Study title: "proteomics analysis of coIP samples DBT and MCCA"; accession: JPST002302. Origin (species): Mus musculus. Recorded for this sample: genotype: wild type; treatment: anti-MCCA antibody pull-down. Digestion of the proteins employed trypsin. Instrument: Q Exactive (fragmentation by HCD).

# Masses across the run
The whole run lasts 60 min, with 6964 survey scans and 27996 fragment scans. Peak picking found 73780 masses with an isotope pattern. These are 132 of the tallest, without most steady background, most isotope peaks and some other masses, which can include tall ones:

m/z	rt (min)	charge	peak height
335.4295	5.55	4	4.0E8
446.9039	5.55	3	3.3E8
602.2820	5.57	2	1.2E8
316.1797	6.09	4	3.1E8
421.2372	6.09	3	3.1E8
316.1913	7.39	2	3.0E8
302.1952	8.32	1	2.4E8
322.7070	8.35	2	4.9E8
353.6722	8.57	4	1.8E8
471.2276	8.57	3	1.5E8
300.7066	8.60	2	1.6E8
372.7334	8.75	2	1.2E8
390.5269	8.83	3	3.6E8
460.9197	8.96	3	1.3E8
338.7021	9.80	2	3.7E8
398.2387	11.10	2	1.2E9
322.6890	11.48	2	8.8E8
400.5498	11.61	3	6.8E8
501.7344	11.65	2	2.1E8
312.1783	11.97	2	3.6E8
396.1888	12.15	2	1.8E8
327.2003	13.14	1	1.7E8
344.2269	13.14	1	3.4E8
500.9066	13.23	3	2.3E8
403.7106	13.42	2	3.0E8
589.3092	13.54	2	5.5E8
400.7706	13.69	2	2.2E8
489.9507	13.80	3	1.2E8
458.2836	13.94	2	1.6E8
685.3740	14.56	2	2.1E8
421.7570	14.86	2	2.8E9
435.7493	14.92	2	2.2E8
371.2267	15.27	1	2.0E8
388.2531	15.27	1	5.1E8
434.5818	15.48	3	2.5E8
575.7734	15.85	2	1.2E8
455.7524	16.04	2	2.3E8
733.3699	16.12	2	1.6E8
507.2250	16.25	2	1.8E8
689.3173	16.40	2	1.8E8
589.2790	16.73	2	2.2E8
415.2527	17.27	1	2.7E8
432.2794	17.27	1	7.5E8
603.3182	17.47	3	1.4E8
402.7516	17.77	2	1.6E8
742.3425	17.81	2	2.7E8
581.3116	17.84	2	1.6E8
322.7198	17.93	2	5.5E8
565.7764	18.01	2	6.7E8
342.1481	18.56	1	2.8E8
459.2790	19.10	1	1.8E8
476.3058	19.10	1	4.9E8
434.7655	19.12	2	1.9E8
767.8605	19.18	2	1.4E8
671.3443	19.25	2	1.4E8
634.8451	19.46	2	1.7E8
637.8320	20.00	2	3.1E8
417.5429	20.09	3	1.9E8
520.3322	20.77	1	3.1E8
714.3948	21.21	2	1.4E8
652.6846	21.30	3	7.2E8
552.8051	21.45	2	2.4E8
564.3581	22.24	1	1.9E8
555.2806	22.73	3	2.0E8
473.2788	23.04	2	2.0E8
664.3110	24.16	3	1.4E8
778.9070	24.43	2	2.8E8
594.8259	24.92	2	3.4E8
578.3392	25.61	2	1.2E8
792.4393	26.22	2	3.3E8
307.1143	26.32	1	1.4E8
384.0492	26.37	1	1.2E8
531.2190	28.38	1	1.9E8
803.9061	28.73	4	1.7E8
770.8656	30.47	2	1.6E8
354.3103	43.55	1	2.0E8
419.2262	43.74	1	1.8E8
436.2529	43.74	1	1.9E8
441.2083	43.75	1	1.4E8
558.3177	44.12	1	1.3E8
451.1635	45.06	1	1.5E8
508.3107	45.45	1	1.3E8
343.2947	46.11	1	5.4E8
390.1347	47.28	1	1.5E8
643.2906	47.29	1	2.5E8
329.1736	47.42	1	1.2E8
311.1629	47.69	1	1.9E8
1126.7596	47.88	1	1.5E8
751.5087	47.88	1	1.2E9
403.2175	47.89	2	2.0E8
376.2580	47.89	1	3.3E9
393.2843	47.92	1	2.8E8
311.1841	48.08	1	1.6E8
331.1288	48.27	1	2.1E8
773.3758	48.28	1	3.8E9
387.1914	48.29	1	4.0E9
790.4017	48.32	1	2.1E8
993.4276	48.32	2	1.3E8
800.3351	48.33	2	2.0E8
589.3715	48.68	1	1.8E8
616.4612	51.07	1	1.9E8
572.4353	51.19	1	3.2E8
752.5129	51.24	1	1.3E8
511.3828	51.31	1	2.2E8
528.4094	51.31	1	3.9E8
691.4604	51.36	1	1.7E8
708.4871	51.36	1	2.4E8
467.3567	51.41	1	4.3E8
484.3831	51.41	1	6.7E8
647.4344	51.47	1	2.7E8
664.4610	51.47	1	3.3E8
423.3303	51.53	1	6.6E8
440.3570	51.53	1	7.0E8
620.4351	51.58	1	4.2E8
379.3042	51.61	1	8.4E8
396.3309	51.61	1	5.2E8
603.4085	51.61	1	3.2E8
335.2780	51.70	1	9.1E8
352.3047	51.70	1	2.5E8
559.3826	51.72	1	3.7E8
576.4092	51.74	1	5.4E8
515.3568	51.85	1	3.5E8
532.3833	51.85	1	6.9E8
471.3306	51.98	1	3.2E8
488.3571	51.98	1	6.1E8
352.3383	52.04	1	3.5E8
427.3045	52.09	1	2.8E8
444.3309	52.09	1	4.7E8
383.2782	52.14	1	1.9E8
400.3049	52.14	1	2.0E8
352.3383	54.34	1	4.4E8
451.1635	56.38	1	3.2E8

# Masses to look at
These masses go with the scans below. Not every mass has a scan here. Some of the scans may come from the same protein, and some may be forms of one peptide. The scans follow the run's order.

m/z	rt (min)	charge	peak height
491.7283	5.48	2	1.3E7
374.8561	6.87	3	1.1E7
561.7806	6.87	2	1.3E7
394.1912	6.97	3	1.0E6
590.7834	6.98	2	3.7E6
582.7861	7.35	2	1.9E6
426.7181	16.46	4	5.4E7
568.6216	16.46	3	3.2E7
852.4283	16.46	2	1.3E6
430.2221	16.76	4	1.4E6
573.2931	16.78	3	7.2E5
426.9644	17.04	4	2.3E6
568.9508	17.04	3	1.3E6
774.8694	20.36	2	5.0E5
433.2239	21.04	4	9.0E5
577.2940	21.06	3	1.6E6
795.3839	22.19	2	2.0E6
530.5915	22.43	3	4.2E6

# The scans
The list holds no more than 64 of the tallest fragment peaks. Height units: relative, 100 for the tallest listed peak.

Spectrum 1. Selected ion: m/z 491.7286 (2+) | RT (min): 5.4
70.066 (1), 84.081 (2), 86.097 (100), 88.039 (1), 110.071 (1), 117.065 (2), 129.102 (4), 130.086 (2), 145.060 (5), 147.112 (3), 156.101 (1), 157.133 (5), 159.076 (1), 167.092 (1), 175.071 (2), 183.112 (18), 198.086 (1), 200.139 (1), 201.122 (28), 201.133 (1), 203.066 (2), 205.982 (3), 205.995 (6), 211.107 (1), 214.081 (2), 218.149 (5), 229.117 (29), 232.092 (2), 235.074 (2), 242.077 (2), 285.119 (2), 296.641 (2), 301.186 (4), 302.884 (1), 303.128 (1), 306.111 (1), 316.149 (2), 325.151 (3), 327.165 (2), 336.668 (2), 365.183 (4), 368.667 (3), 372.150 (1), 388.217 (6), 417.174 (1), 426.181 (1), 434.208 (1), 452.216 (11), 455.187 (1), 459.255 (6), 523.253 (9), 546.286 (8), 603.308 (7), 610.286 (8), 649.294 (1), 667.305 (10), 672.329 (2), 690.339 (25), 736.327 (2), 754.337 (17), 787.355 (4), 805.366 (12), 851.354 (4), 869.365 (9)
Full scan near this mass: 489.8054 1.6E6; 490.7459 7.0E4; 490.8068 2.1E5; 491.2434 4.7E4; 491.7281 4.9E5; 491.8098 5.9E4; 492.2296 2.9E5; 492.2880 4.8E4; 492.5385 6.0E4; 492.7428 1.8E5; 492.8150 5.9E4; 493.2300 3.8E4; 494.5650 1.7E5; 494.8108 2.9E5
Possible identities: {"LDSGSASM(ox)AK": "very high, 99%"}
Source protein: Long-chain specific acyl-CoA dehydrogenase, mitochondrial (Acadl, P51174)
Labelled peaks: Imm-K-NH3 at 84.081 | Imm-L/I at 86.097 | Imm-D at 88.039 | internal-SG-CO at 117.065 | y1-H2O at 129.102 | y1-NH3 at 130.086 | internal-SG at 145.060 | y1 at 147.112 | internal-SA at 159.076 | internal-DS-CO at 175.071 | y2-H2O at 200.139 | a2 at 201.122 | internal-DS at 203.066 | b2-H2O at 211.107 | internal-SGS-H2O at 214.081 | y2 at 218.149 | b2 at 229.117 | internal-SGS at 232.092 | internal-SM(ox) at 235.074 | y6-H2O 2+ at 296.641 | y3-CH4SO at 301.186 | internal-SGSA at 303.128 | internal-ASM(ox) at 306.111 | b3 at 316.149 | y7-H2O 2+ at 325.151 | y3 at 365.183 | y8-H2O 2+ at 368.667 | y4-CH4SO at 388.217 | y9-H2O 2+ at 426.181 | y4-H2O at 434.208 | y4 at 452.216 | y5-CH4SO at 459.255 | y5 at 523.253 | y6-CH4SO at 546.286 | y7-CH4SO at 603.308 | y6 at 610.286 | y7-H2O at 649.294 | y7 at 667.305 | y8-CH4SO at 690.339 | y8-H2O at 736.327 | y8 at 754.337 | y9-CH4SO at 805.366 | y9-H2O at 851.354 | y9 at 869.365

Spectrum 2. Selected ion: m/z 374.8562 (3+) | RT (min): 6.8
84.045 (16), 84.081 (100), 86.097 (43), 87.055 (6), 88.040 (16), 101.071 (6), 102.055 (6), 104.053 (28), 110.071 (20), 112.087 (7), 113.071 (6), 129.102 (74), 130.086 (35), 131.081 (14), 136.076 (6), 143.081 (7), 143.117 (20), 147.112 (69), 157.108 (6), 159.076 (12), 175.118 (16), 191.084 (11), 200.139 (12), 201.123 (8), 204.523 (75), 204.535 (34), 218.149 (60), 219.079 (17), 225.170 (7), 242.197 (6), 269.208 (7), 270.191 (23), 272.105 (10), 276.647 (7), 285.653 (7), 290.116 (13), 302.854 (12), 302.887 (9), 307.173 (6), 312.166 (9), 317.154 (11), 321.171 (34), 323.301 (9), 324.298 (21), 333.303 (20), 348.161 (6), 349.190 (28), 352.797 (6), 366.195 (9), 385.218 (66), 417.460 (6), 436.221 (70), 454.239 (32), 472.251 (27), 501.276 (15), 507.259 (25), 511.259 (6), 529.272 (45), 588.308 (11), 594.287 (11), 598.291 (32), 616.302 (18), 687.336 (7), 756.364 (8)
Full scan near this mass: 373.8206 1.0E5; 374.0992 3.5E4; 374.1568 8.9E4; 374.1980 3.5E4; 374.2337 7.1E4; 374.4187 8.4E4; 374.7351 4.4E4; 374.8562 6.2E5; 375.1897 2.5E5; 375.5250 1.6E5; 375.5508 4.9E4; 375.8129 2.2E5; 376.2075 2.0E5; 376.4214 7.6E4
Possible identities: {"RLDSGSASMAK": "very high, 99%"}
Source protein: Long-chain specific acyl-CoA dehydrogenase, mitochondrial (Acadl, P51174)
Labelled peaks: Imm-K-NH3 at 84.081 | Imm-L/I at 86.097 | Imm-D at 88.040 | Imm-M at 104.053 | Imm-R-NH3 at 112.087 | y1-H2O at 129.102 | y1-NH3 at 130.086 | internal-SA-CO at 131.081 | y1 at 147.112 | internal-SA at 159.076 | internal-SM-CO at 191.084 | y2-H2O at 200.139 | y2-NH3 at 201.123 | y2 at 218.149 | internal-SM at 219.079 | a2 at 242.197 | b2 at 270.191 | internal-ASM-H2O at 272.105 | internal-ASM at 290.116 | y7-H2O 2+ at 317.154 | y3 at 349.190 | b3 at 385.218 | y4 at 436.221 | b4-H2O at 454.239 | b4 at 472.251 | a5 at 501.276 | y5 at 507.259 | b5-H2O at 511.259 | b5 at 529.272 | a6 at 588.308 | y6 at 594.287 | b6-H2O at 598.291 | b6 at 616.302 | b7 at 687.336 | b8-H2O at 756.364

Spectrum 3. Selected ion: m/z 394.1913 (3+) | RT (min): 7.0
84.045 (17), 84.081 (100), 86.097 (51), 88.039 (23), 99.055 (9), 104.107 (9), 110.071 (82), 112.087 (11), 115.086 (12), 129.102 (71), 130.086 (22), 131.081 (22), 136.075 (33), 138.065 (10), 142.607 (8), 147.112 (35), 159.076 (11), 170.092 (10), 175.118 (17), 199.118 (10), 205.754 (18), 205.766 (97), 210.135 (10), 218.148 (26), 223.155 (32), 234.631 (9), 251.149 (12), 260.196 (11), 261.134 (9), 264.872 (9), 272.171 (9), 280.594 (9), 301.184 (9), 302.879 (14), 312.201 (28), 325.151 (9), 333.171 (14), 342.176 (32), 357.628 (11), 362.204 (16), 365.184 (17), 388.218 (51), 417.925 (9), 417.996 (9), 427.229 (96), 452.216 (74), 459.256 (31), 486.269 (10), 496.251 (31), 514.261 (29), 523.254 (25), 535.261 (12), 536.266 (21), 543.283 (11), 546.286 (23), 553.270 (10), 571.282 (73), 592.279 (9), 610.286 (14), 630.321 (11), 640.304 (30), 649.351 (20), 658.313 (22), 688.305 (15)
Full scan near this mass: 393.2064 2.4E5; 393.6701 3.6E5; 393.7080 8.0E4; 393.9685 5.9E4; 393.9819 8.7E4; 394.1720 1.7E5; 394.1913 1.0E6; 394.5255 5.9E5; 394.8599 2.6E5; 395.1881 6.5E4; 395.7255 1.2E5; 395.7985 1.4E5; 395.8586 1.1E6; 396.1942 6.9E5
Against scan 1, the neutral mass is about 198.11 Da heavier. The peaks in common include that scan's y1, y2, y3, y4, y5 and y6. Shifted by that mass: that scan's b2 to 427.229 (b3 here), b3 to 514.261 (b4 here).
Possible identities: {"(ac)-RLDSGSASM(ox)AK": "high, 85%", "another sequence or form": "very low, 15%"}
Source protein: Long-chain specific acyl-CoA dehydrogenase, mitochondrial (Acadl, P51174)
Labelled peaks: Imm-K-NH3 at 84.081 | Imm-L/I at 86.097 | Imm-D at 88.039 | Imm-R-NH3 at 112.087 | y1-H2O at 129.102 | y1-NH3 at 130.086 | y1 at 147.112 | b1 at 199.118 | y2 at 218.148 | y3-CH4SO at 301.184 | b2 at 312.201 | y7-H2O 2+ at 325.151 | y3 at 365.184 | y4-CH4SO at 388.218 | b3 at 427.229 | y4 at 452.216 | y5-CH4SO at 459.256 | a4 at 486.269 | b4-H2O at 496.251 | b4 at 514.261 | y5 at 523.254 | a5 at 543.283 | y6-CH4SO at 546.286 | b5-H2O at 553.270 | b5 at 571.282 | y6-H2O at 592.279 | y6 at 610.286 | a6 at 630.321 | b6-H2O at 640.304 | b6 at 658.313

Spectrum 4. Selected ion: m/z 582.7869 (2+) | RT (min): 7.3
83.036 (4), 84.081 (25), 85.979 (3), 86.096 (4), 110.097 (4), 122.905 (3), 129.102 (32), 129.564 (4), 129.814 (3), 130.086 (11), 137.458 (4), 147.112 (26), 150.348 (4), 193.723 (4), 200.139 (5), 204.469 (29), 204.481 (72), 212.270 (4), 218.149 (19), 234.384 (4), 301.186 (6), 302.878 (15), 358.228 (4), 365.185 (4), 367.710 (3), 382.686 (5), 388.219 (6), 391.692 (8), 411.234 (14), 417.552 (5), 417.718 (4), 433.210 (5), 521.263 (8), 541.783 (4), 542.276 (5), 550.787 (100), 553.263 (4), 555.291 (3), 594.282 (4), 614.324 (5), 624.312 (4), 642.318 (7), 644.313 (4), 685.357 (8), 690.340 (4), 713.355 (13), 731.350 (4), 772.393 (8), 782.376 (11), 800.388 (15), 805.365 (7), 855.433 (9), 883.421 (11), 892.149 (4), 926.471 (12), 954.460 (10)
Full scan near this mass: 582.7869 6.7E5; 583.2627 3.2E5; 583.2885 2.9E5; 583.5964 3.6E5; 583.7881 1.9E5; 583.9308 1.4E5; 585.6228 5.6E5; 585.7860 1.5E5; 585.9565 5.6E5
Against scan 3, the neutral mass is about 15.99 Da lighter. The peaks in common include that scan's y1, y2 and y3. Moved by the same mass: that scan's b3 to 411.234, b5 to 555.291, b6 to 642.318.
Possible identities: {"(+26)-RLDSGSASM(ox)AK": "moderate, 80%", "another sequence or form": "very low, 20%"}
Source protein: Long-chain specific acyl-CoA dehydrogenase, mitochondrial (Acadl, P51174), if the peptide is right
Labelled peaks: Imm-K-NH3 at 84.081 | Imm-L/I at 86.096 | y1-H2O at 129.102 | y1-NH3 at 130.086 | y1 at 147.112 | y2-H2O at 200.139 | y2 at 218.149 | y3-CH4SO at 301.186 | y3 at 365.185 | y4-CH4SO at 388.219 | b8-H2O 2+ at 391.692 | b3 at 411.234 | p-CH4SO 2+ at 550.787 | b5 at 555.291 | a6 at 614.324 | b6-H2O at 624.312 | b6 at 642.318 | a7 at 685.357 | y8-CH4SO at 690.340 | b7 at 713.355 | a8 at 772.393 | b8-H2O at 782.376 | b8 at 800.388 | y9-CH4SO at 805.365 | b9-CH4SO at 883.421 | b10-CH4SO at 954.460

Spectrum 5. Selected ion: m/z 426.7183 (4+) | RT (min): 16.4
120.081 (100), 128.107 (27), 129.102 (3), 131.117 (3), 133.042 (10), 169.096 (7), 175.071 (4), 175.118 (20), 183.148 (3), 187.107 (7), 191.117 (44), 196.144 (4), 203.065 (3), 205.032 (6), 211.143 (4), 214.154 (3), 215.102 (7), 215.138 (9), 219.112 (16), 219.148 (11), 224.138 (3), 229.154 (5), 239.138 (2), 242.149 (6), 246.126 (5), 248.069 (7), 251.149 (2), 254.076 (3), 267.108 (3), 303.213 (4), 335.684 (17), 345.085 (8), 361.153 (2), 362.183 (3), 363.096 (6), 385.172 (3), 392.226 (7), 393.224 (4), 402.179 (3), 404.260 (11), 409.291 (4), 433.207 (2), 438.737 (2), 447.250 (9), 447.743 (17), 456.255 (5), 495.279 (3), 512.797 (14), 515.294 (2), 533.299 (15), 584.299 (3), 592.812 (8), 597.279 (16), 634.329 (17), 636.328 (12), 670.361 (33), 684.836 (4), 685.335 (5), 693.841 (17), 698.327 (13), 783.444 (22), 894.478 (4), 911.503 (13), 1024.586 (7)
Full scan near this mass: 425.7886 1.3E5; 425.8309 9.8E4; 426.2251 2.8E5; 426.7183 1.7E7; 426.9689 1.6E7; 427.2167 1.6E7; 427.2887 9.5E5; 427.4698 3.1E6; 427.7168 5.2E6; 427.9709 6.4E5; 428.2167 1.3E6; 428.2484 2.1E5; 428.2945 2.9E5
Possible identities: {"AFVDSC(cam)LQLHETKR": "very high, 99%"}
Source protein: Long-chain specific acyl-CoA dehydrogenase, mitochondrial (Acadl, P51174)
Labelled peaks: Imm-F at 120.081 | Imm-C(cam) at 133.042 | internal-DS-CO at 175.071 | y1 at 175.118 | internal-VD-CO at 187.107 | a2 at 191.117 | internal-DS at 203.065 | internal-LQ-CO at 214.154 | internal-VD at 215.102 | b2 at 219.112 | internal-LQ at 242.149 | internal-SC(cam) at 248.069 | internal-LH at 251.149 | internal-HE at 267.108 | y2 at 303.213 | y5 2+ at 335.684 | internal-DSC(cam)-H2O at 345.085 | internal-SC(cam)L at 361.153 | internal-DSC(cam) at 363.096 | y6 2+ at 392.226 | internal-C(cam)LQ at 402.179 | y3 at 404.260 | b4 at 433.207 | y7-H2O 2+ at 447.250 | y7-NH3 2+ at 447.743 | y7 2+ at 456.255 | y8 2+ at 512.797 | y4-H2O at 515.294 | y4 at 533.299 | y9-NH3 2+ at 584.299 | y9 2+ at 592.812 | y10 2+ at 636.328 | y5 at 670.361 | y11-H2O 2+ at 684.836 | y11-NH3 2+ at 685.335 | y11 2+ at 693.841 | y6 at 783.444 | y7-NH3 at 894.478 | y7 at 911.503 | y8 at 1024.586

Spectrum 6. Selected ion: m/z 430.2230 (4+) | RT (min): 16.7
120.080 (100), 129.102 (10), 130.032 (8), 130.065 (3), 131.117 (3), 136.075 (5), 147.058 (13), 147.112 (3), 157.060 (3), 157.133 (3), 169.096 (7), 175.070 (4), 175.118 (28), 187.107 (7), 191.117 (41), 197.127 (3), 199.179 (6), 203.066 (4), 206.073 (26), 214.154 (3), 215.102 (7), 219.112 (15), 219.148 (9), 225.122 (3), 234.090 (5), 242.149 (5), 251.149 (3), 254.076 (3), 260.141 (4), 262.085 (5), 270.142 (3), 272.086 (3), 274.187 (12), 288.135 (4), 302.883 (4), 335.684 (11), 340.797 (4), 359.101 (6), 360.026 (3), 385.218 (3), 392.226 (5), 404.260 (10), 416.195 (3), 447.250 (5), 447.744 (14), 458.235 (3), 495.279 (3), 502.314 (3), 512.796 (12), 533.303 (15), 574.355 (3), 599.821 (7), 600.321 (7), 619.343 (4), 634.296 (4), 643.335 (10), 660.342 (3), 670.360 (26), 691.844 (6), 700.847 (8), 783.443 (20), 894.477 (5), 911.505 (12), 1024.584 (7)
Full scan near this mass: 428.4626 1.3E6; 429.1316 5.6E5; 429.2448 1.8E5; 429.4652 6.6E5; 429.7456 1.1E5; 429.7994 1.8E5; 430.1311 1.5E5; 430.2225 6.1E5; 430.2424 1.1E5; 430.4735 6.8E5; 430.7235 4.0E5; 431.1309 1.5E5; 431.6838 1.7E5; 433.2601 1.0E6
Relative to scan 5, this peptide measures about 14.02 Da heavier. Shared peaks include that scan's y4, y5, y5 2+, y6, y6 2+, y7, y8 and y8 2+. Moved by the same mass, divided by the ion's charge: that scan's y9 2+ to 599.821, y10 2+ to 643.335, y11 2+ to 700.847.
Possible identities: {"AFVDSC(pam)LQLHETKR": "high, 90%"}
Source protein: Long-chain specific acyl-CoA dehydrogenase, mitochondrial (Acadl, P51174)
Labelled peaks: Imm-F at 120.080 | internal-DS-CO at 175.070 | y1 at 175.118 | internal-VD-CO at 187.107 | a2 at 191.117 | internal-DS at 203.066 | internal-LQ-CO at 214.154 | internal-VD at 215.102 | b2 at 219.112 | internal-SC(pam)-CO at 234.090 | internal-LQ at 242.149 | internal-LH at 251.149 | internal-C(pam)L-CO at 260.141 | internal-SC(pam) at 262.085 | internal-C(pam)L at 288.135 | y5 2+ at 335.684 | y6 2+ at 392.226 | y3 at 404.260 | internal-C(pam)LQ at 416.195 | y7-H2O 2+ at 447.250 | y7-NH3 2+ at 447.744 | y8 2+ at 512.796 | y4 at 533.303 | y9 2+ at 599.821 | y9 2+ 13C at 600.321 | y10 2+ at 643.335 | y5 at 670.360 | y11-H2O 2+ at 691.844 | y11 2+ at 700.847 | y6 at 783.443 | y7-NH3 at 894.477 | y7 at 911.505 | y8 at 1024.584

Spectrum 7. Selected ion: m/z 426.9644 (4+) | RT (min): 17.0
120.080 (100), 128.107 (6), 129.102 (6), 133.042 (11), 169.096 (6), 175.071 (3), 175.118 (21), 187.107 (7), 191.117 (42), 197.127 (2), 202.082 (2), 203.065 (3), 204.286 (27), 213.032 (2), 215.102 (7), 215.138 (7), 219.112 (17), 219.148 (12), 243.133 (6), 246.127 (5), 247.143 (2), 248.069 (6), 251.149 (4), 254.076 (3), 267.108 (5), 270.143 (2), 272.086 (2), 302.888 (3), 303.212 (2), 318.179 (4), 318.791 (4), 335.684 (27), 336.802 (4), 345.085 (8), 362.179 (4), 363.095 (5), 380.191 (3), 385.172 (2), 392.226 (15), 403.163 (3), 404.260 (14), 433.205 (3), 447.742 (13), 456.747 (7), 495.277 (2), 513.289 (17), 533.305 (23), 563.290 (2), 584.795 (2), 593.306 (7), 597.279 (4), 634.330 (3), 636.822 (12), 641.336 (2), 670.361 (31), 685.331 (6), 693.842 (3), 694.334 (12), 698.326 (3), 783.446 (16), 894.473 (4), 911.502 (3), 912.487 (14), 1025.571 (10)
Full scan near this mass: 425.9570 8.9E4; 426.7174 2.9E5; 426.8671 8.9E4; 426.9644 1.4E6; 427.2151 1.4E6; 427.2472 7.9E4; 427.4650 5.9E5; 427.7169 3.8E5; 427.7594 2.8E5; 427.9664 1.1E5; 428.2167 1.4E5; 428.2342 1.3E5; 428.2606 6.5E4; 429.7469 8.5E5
Relative to scan 5, this peptide measures about 0.98 Da heavier. Recurring here: that scan's y1, y2, y3, y4, y5, y5 2+, y6 and y6 2+. Shifted by that mass, divided by the ion's charge: scan 5's y7 to 912.487, y7 2+ to 456.747, y8 to 1025.571, y8 2+ to 513.289, y9 2+ to 593.306.
Possible identities: {"AFVDSC(cam)LQ(deam)LHETKR": "very high, 99%"}
Source protein: Long-chain specific acyl-CoA dehydrogenase, mitochondrial (Acadl, P51174)
Labelled peaks: Imm-F at 120.080 | Imm-C(cam) at 133.042 | internal-DS-CO at 175.071 | y1 at 175.118 | internal-VD-CO at 187.107 | a2 at 191.117 | internal-DS at 203.065 | internal-VD at 215.102 | internal-LQ(deam)-CO at 215.138 | b2 at 219.112 | internal-FV-CO at 219.148 | internal-LQ(deam) at 243.133 | internal-FV at 247.143 | internal-SC(cam) at 248.069 | internal-LH at 251.149 | internal-HE at 267.108 | y2 at 303.212 | b3 at 318.179 | y5 2+ at 335.684 | internal-DSC(cam)-H2O at 345.085 | internal-DSC(cam) at 363.095 | internal-Q(deam)LH at 380.191 | y6 2+ at 392.226 | internal-C(cam)LQ(deam) at 403.163 | y3 at 404.260 | b4 at 433.205 | y7-H2O 2+ at 447.742 | y7 2+ at 456.747 | y8 2+ at 513.289 | y4 at 533.305 | y9-NH3 2+ at 584.795 | y9 2+ at 593.306 | y10 2+ at 636.822 | y5 at 670.361 | y11-H2O 2+ at 685.331 | y11 2+ at 694.334 | y6 at 783.446 | y7-H2O at 894.473 | y7 at 912.487 | y8 at 1025.571

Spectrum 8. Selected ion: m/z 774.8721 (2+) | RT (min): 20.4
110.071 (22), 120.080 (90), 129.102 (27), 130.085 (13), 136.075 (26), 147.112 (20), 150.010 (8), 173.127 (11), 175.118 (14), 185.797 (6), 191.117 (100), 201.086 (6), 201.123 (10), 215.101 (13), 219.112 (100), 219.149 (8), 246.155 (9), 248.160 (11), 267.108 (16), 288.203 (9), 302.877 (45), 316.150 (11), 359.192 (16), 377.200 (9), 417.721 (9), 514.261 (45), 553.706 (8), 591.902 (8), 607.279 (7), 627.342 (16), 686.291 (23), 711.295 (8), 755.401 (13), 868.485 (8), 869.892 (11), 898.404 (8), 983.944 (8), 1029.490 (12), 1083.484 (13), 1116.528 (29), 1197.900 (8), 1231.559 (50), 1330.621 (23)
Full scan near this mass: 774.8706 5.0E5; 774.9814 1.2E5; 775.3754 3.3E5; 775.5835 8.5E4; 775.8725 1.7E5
Possible identities: {"AFVDSC(cam)LQ(deam)LHETK": "very low, 25%", "another sequence or form": "moderate, 75%"}
Source protein: Long-chain specific acyl-CoA dehydrogenase, mitochondrial (Acadl, P51174), if the peptide is right
Labelled peaks: Imm-H at 110.071 | Imm-F at 120.080 | y1-H2O at 129.102 | y1-NH3 at 130.085 | y1 at 147.112 | a2 at 191.117 | internal-VD at 215.101 | b2 at 219.112 | y2 at 248.160 | internal-HE at 267.108 | y3-H2O at 359.192 | y3 at 377.200 | y4 at 514.261 | y10-H2O 2+ at 607.279 | y5 at 627.342 | y8 at 1029.490 | y9 at 1116.528 | y10 at 1231.559 | y11 at 1330.621

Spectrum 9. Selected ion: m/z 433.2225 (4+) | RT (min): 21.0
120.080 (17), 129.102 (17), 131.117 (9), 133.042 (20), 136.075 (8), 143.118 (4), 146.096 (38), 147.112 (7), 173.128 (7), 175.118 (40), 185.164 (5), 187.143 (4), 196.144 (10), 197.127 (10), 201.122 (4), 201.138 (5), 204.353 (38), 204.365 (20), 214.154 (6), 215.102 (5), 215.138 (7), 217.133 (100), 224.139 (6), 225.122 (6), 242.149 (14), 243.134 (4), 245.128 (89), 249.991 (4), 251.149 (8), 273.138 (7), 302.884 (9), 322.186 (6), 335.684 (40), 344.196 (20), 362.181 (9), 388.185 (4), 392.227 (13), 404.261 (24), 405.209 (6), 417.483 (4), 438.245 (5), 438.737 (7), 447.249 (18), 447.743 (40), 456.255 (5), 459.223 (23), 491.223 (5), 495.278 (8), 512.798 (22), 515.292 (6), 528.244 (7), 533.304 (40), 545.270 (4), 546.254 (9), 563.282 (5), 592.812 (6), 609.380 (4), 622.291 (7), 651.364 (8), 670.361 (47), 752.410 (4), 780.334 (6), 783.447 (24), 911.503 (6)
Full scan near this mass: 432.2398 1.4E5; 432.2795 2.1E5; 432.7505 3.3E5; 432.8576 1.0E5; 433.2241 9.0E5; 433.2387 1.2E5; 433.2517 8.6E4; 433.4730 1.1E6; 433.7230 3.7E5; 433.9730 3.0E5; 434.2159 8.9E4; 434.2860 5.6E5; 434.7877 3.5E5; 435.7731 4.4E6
Compared with scan 5, this peptide measures about 26.02 Da heavier. The peaks in common include that scan's y5, y5 2+, y6, y6 2+, y7, y7 2+, y8 2+ and y9 2+. Shifted by that mass: that scan's b2 to 245.128, b4 to 459.223.
Possible identities: {"(+26)-AFVDSC(cam)LQLHETKR": "high, 85%", "another sequence or form": "very low, 15%"}
Source protein: Long-chain specific acyl-CoA dehydrogenase, mitochondrial (Acadl, P51174)
Labelled peaks: Imm-F at 120.080 | Imm-C(cam) at 133.042 | y1 at 175.118 | internal-LQ-CO at 214.154 | internal-VD at 215.102 | a2 at 217.133 | internal-LQ at 242.149 | b2 at 245.128 | internal-LH at 251.149 | y5 2+ at 335.684 | b3 at 344.196 | y6 2+ at 392.227 | y3 at 404.261 | y7-H2O 2+ at 447.249 | y7-NH3 2+ at 447.743 | y7 2+ at 456.255 | b4 at 459.223 | y8 2+ at 512.798 | y4-H2O at 515.292 | b5-H2O at 528.244 | y4 at 533.304 | b5 at 546.254 | y9 2+ at 592.812 | y5 at 670.361 | y6 at 783.447 | y7 at 911.503

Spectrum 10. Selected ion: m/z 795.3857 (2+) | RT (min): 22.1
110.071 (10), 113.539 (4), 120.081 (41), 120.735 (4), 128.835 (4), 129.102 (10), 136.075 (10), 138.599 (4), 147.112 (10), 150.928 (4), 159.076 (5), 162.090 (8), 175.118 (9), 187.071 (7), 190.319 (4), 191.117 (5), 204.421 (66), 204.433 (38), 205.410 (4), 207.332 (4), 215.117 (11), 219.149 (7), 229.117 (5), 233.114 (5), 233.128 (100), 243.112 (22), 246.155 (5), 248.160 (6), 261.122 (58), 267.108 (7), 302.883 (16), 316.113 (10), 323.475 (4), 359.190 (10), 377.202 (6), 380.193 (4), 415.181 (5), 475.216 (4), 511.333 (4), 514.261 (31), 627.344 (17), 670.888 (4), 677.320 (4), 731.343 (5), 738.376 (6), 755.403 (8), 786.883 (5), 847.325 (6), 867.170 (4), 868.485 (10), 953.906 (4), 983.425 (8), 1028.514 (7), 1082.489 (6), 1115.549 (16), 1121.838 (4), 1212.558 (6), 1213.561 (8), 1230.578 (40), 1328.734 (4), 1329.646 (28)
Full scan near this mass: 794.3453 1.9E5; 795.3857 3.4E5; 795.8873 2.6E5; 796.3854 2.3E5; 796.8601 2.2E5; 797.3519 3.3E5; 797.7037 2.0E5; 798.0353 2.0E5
Possible identities: {"(ac)-AFVDSC(cam)LQLHETK": "moderate, 70%", "another sequence or form": "very low, 30%"}
Source protein: Long-chain specific acyl-CoA dehydrogenase, mitochondrial (Acadl, P51174), if the peptide is right
Labelled peaks: Imm-H at 110.071 | Imm-F at 120.081 | y1-H2O at 129.102 | y1 at 147.112 | a2 at 233.128 | b2-H2O at 243.112 | y2 at 248.160 | b2 at 261.122 | internal-HE at 267.108 | y3-H2O at 359.190 | y3 at 377.202 | internal-LHE at 380.193 | b4 at 475.216 | y4 at 514.261 | y5 at 627.344 | y6-NH3 at 738.376 | y6 at 755.403 | y7 at 868.485 | y8 at 1028.514 | y9 at 1115.549 | y10-H2O at 1212.558 | b10 at 1213.561 | y10 at 1230.578 | y11 at 1329.646

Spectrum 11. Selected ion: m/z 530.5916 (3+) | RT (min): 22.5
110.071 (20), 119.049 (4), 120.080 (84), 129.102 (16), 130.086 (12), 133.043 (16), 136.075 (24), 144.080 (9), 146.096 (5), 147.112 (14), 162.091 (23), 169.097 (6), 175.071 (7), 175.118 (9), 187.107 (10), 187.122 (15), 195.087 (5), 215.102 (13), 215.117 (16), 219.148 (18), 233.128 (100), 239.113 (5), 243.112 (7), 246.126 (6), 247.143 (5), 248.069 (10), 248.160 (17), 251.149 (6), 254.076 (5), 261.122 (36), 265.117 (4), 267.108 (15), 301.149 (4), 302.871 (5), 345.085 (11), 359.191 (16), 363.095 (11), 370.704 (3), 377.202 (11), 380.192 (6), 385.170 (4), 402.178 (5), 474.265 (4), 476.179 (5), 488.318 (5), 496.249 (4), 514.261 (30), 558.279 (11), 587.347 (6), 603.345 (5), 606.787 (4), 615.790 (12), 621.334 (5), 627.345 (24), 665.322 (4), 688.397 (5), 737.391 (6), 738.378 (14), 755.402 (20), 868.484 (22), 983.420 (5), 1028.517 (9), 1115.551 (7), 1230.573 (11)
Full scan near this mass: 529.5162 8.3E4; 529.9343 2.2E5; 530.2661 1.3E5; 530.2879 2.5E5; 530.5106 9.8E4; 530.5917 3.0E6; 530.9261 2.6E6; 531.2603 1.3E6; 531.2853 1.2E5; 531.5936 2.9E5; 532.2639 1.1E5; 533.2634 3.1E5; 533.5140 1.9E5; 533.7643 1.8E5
Possible identities: {"(ac)-AFVDSC(cam)LQLHETK": "moderate, 75%", "another sequence or form": "very low, 25%"}
Source protein: Long-chain specific acyl-CoA dehydrogenase, mitochondrial (Acadl, P51174), if the peptide is right
Labelled peaks: Imm-H at 110.071 | Imm-F at 120.080 | y1-H2O at 129.102 | y1-NH3 at 130.086 | Imm-C(cam) at 133.043 | y1 at 147.112 | internal-VD-CO at 187.107 | internal-VD at 215.102 | internal-FV-CO at 219.148 | a2 at 233.128 | internal-HE-CO at 239.113 | b2-H2O at 243.112 | internal-FV at 247.143 | internal-SC(cam) at 248.069 | y2 at 248.160 | internal-LH at 251.149 | b2 at 261.122 | internal-HE at 267.108 | internal-DSC(cam)-H2O at 345.085 | y3-H2O at 359.191 | internal-DSC(cam) at 363.095 | y3 at 377.202 | internal-LHE at 380.192 | internal-C(cam)LQ at 402.178 | internal-DSC(cam)L at 476.179 | y4-H2O at 496.249 | y4 at 514.261 | y9 2+ at 558.279 | y10-H2O 2+ at 606.787 | y10 2+ at 615.790 | y5 at 627.345 | y11 2+ at 665.322 | y6-H2O at 737.391 | y6-NH3 at 738.378 | y6 at 755.402 | y7 at 868.484 | y8 at 1028.517 | y9 at 1115.551 | y10 at 1230.573

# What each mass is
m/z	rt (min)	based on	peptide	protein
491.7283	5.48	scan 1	LDSGSASM(ox)AK	Acadl
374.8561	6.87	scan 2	RLDSGSASMAK	Acadl
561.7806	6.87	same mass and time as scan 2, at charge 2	RLDSGSASMAK	Acadl
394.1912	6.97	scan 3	(ac)-RLDSGSASM(ox)AK	Acadl
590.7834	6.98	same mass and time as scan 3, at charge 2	(ac)-RLDSGSASM(ox)AK	Acadl
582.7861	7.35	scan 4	(+26)-RLDSGSASM(ox)AK (uncertain)	Acadl, if the peptide is right
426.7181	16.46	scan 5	AFVDSC(cam)LQLHETKR	Acadl
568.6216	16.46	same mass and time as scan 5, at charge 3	AFVDSC(cam)LQLHETKR	Acadl
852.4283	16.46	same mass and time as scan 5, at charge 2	AFVDSC(cam)LQLHETKR	Acadl
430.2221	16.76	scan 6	AFVDSC(pam)LQLHETKR	Acadl
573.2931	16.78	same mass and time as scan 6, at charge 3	AFVDSC(pam)LQLHETKR	Acadl
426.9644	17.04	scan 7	AFVDSC(cam)LQ(deam)LHETKR	Acadl
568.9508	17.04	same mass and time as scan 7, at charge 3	AFVDSC(cam)LQ(deam)LHETKR	Acadl
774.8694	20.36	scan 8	AFVDSC(cam)LQ(deam)LHETK (only a guess)	Acadl, if the peptide is right
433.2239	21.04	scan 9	(+26)-AFVDSC(cam)LQLHETKR	Acadl
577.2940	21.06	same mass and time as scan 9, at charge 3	(+26)-AFVDSC(cam)LQLHETKR	Acadl
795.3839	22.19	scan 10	(ac)-AFVDSC(cam)LQLHETK (uncertain)	Acadl, if the peptide is right
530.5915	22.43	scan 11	(ac)-AFVDSC(cam)LQLHETK (uncertain)	Acadl, if the peptide is right

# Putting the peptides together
- Scans 1, 2, 3, 5, 6, 7 and 9: 3 peptides of Long-chain specific acyl-CoA dehydrogenase, mitochondrial (Acadl, P51174). These scans cover residues 346-369 of its 430 residues. Scans 4, 8, 10 and 11 may belong here too.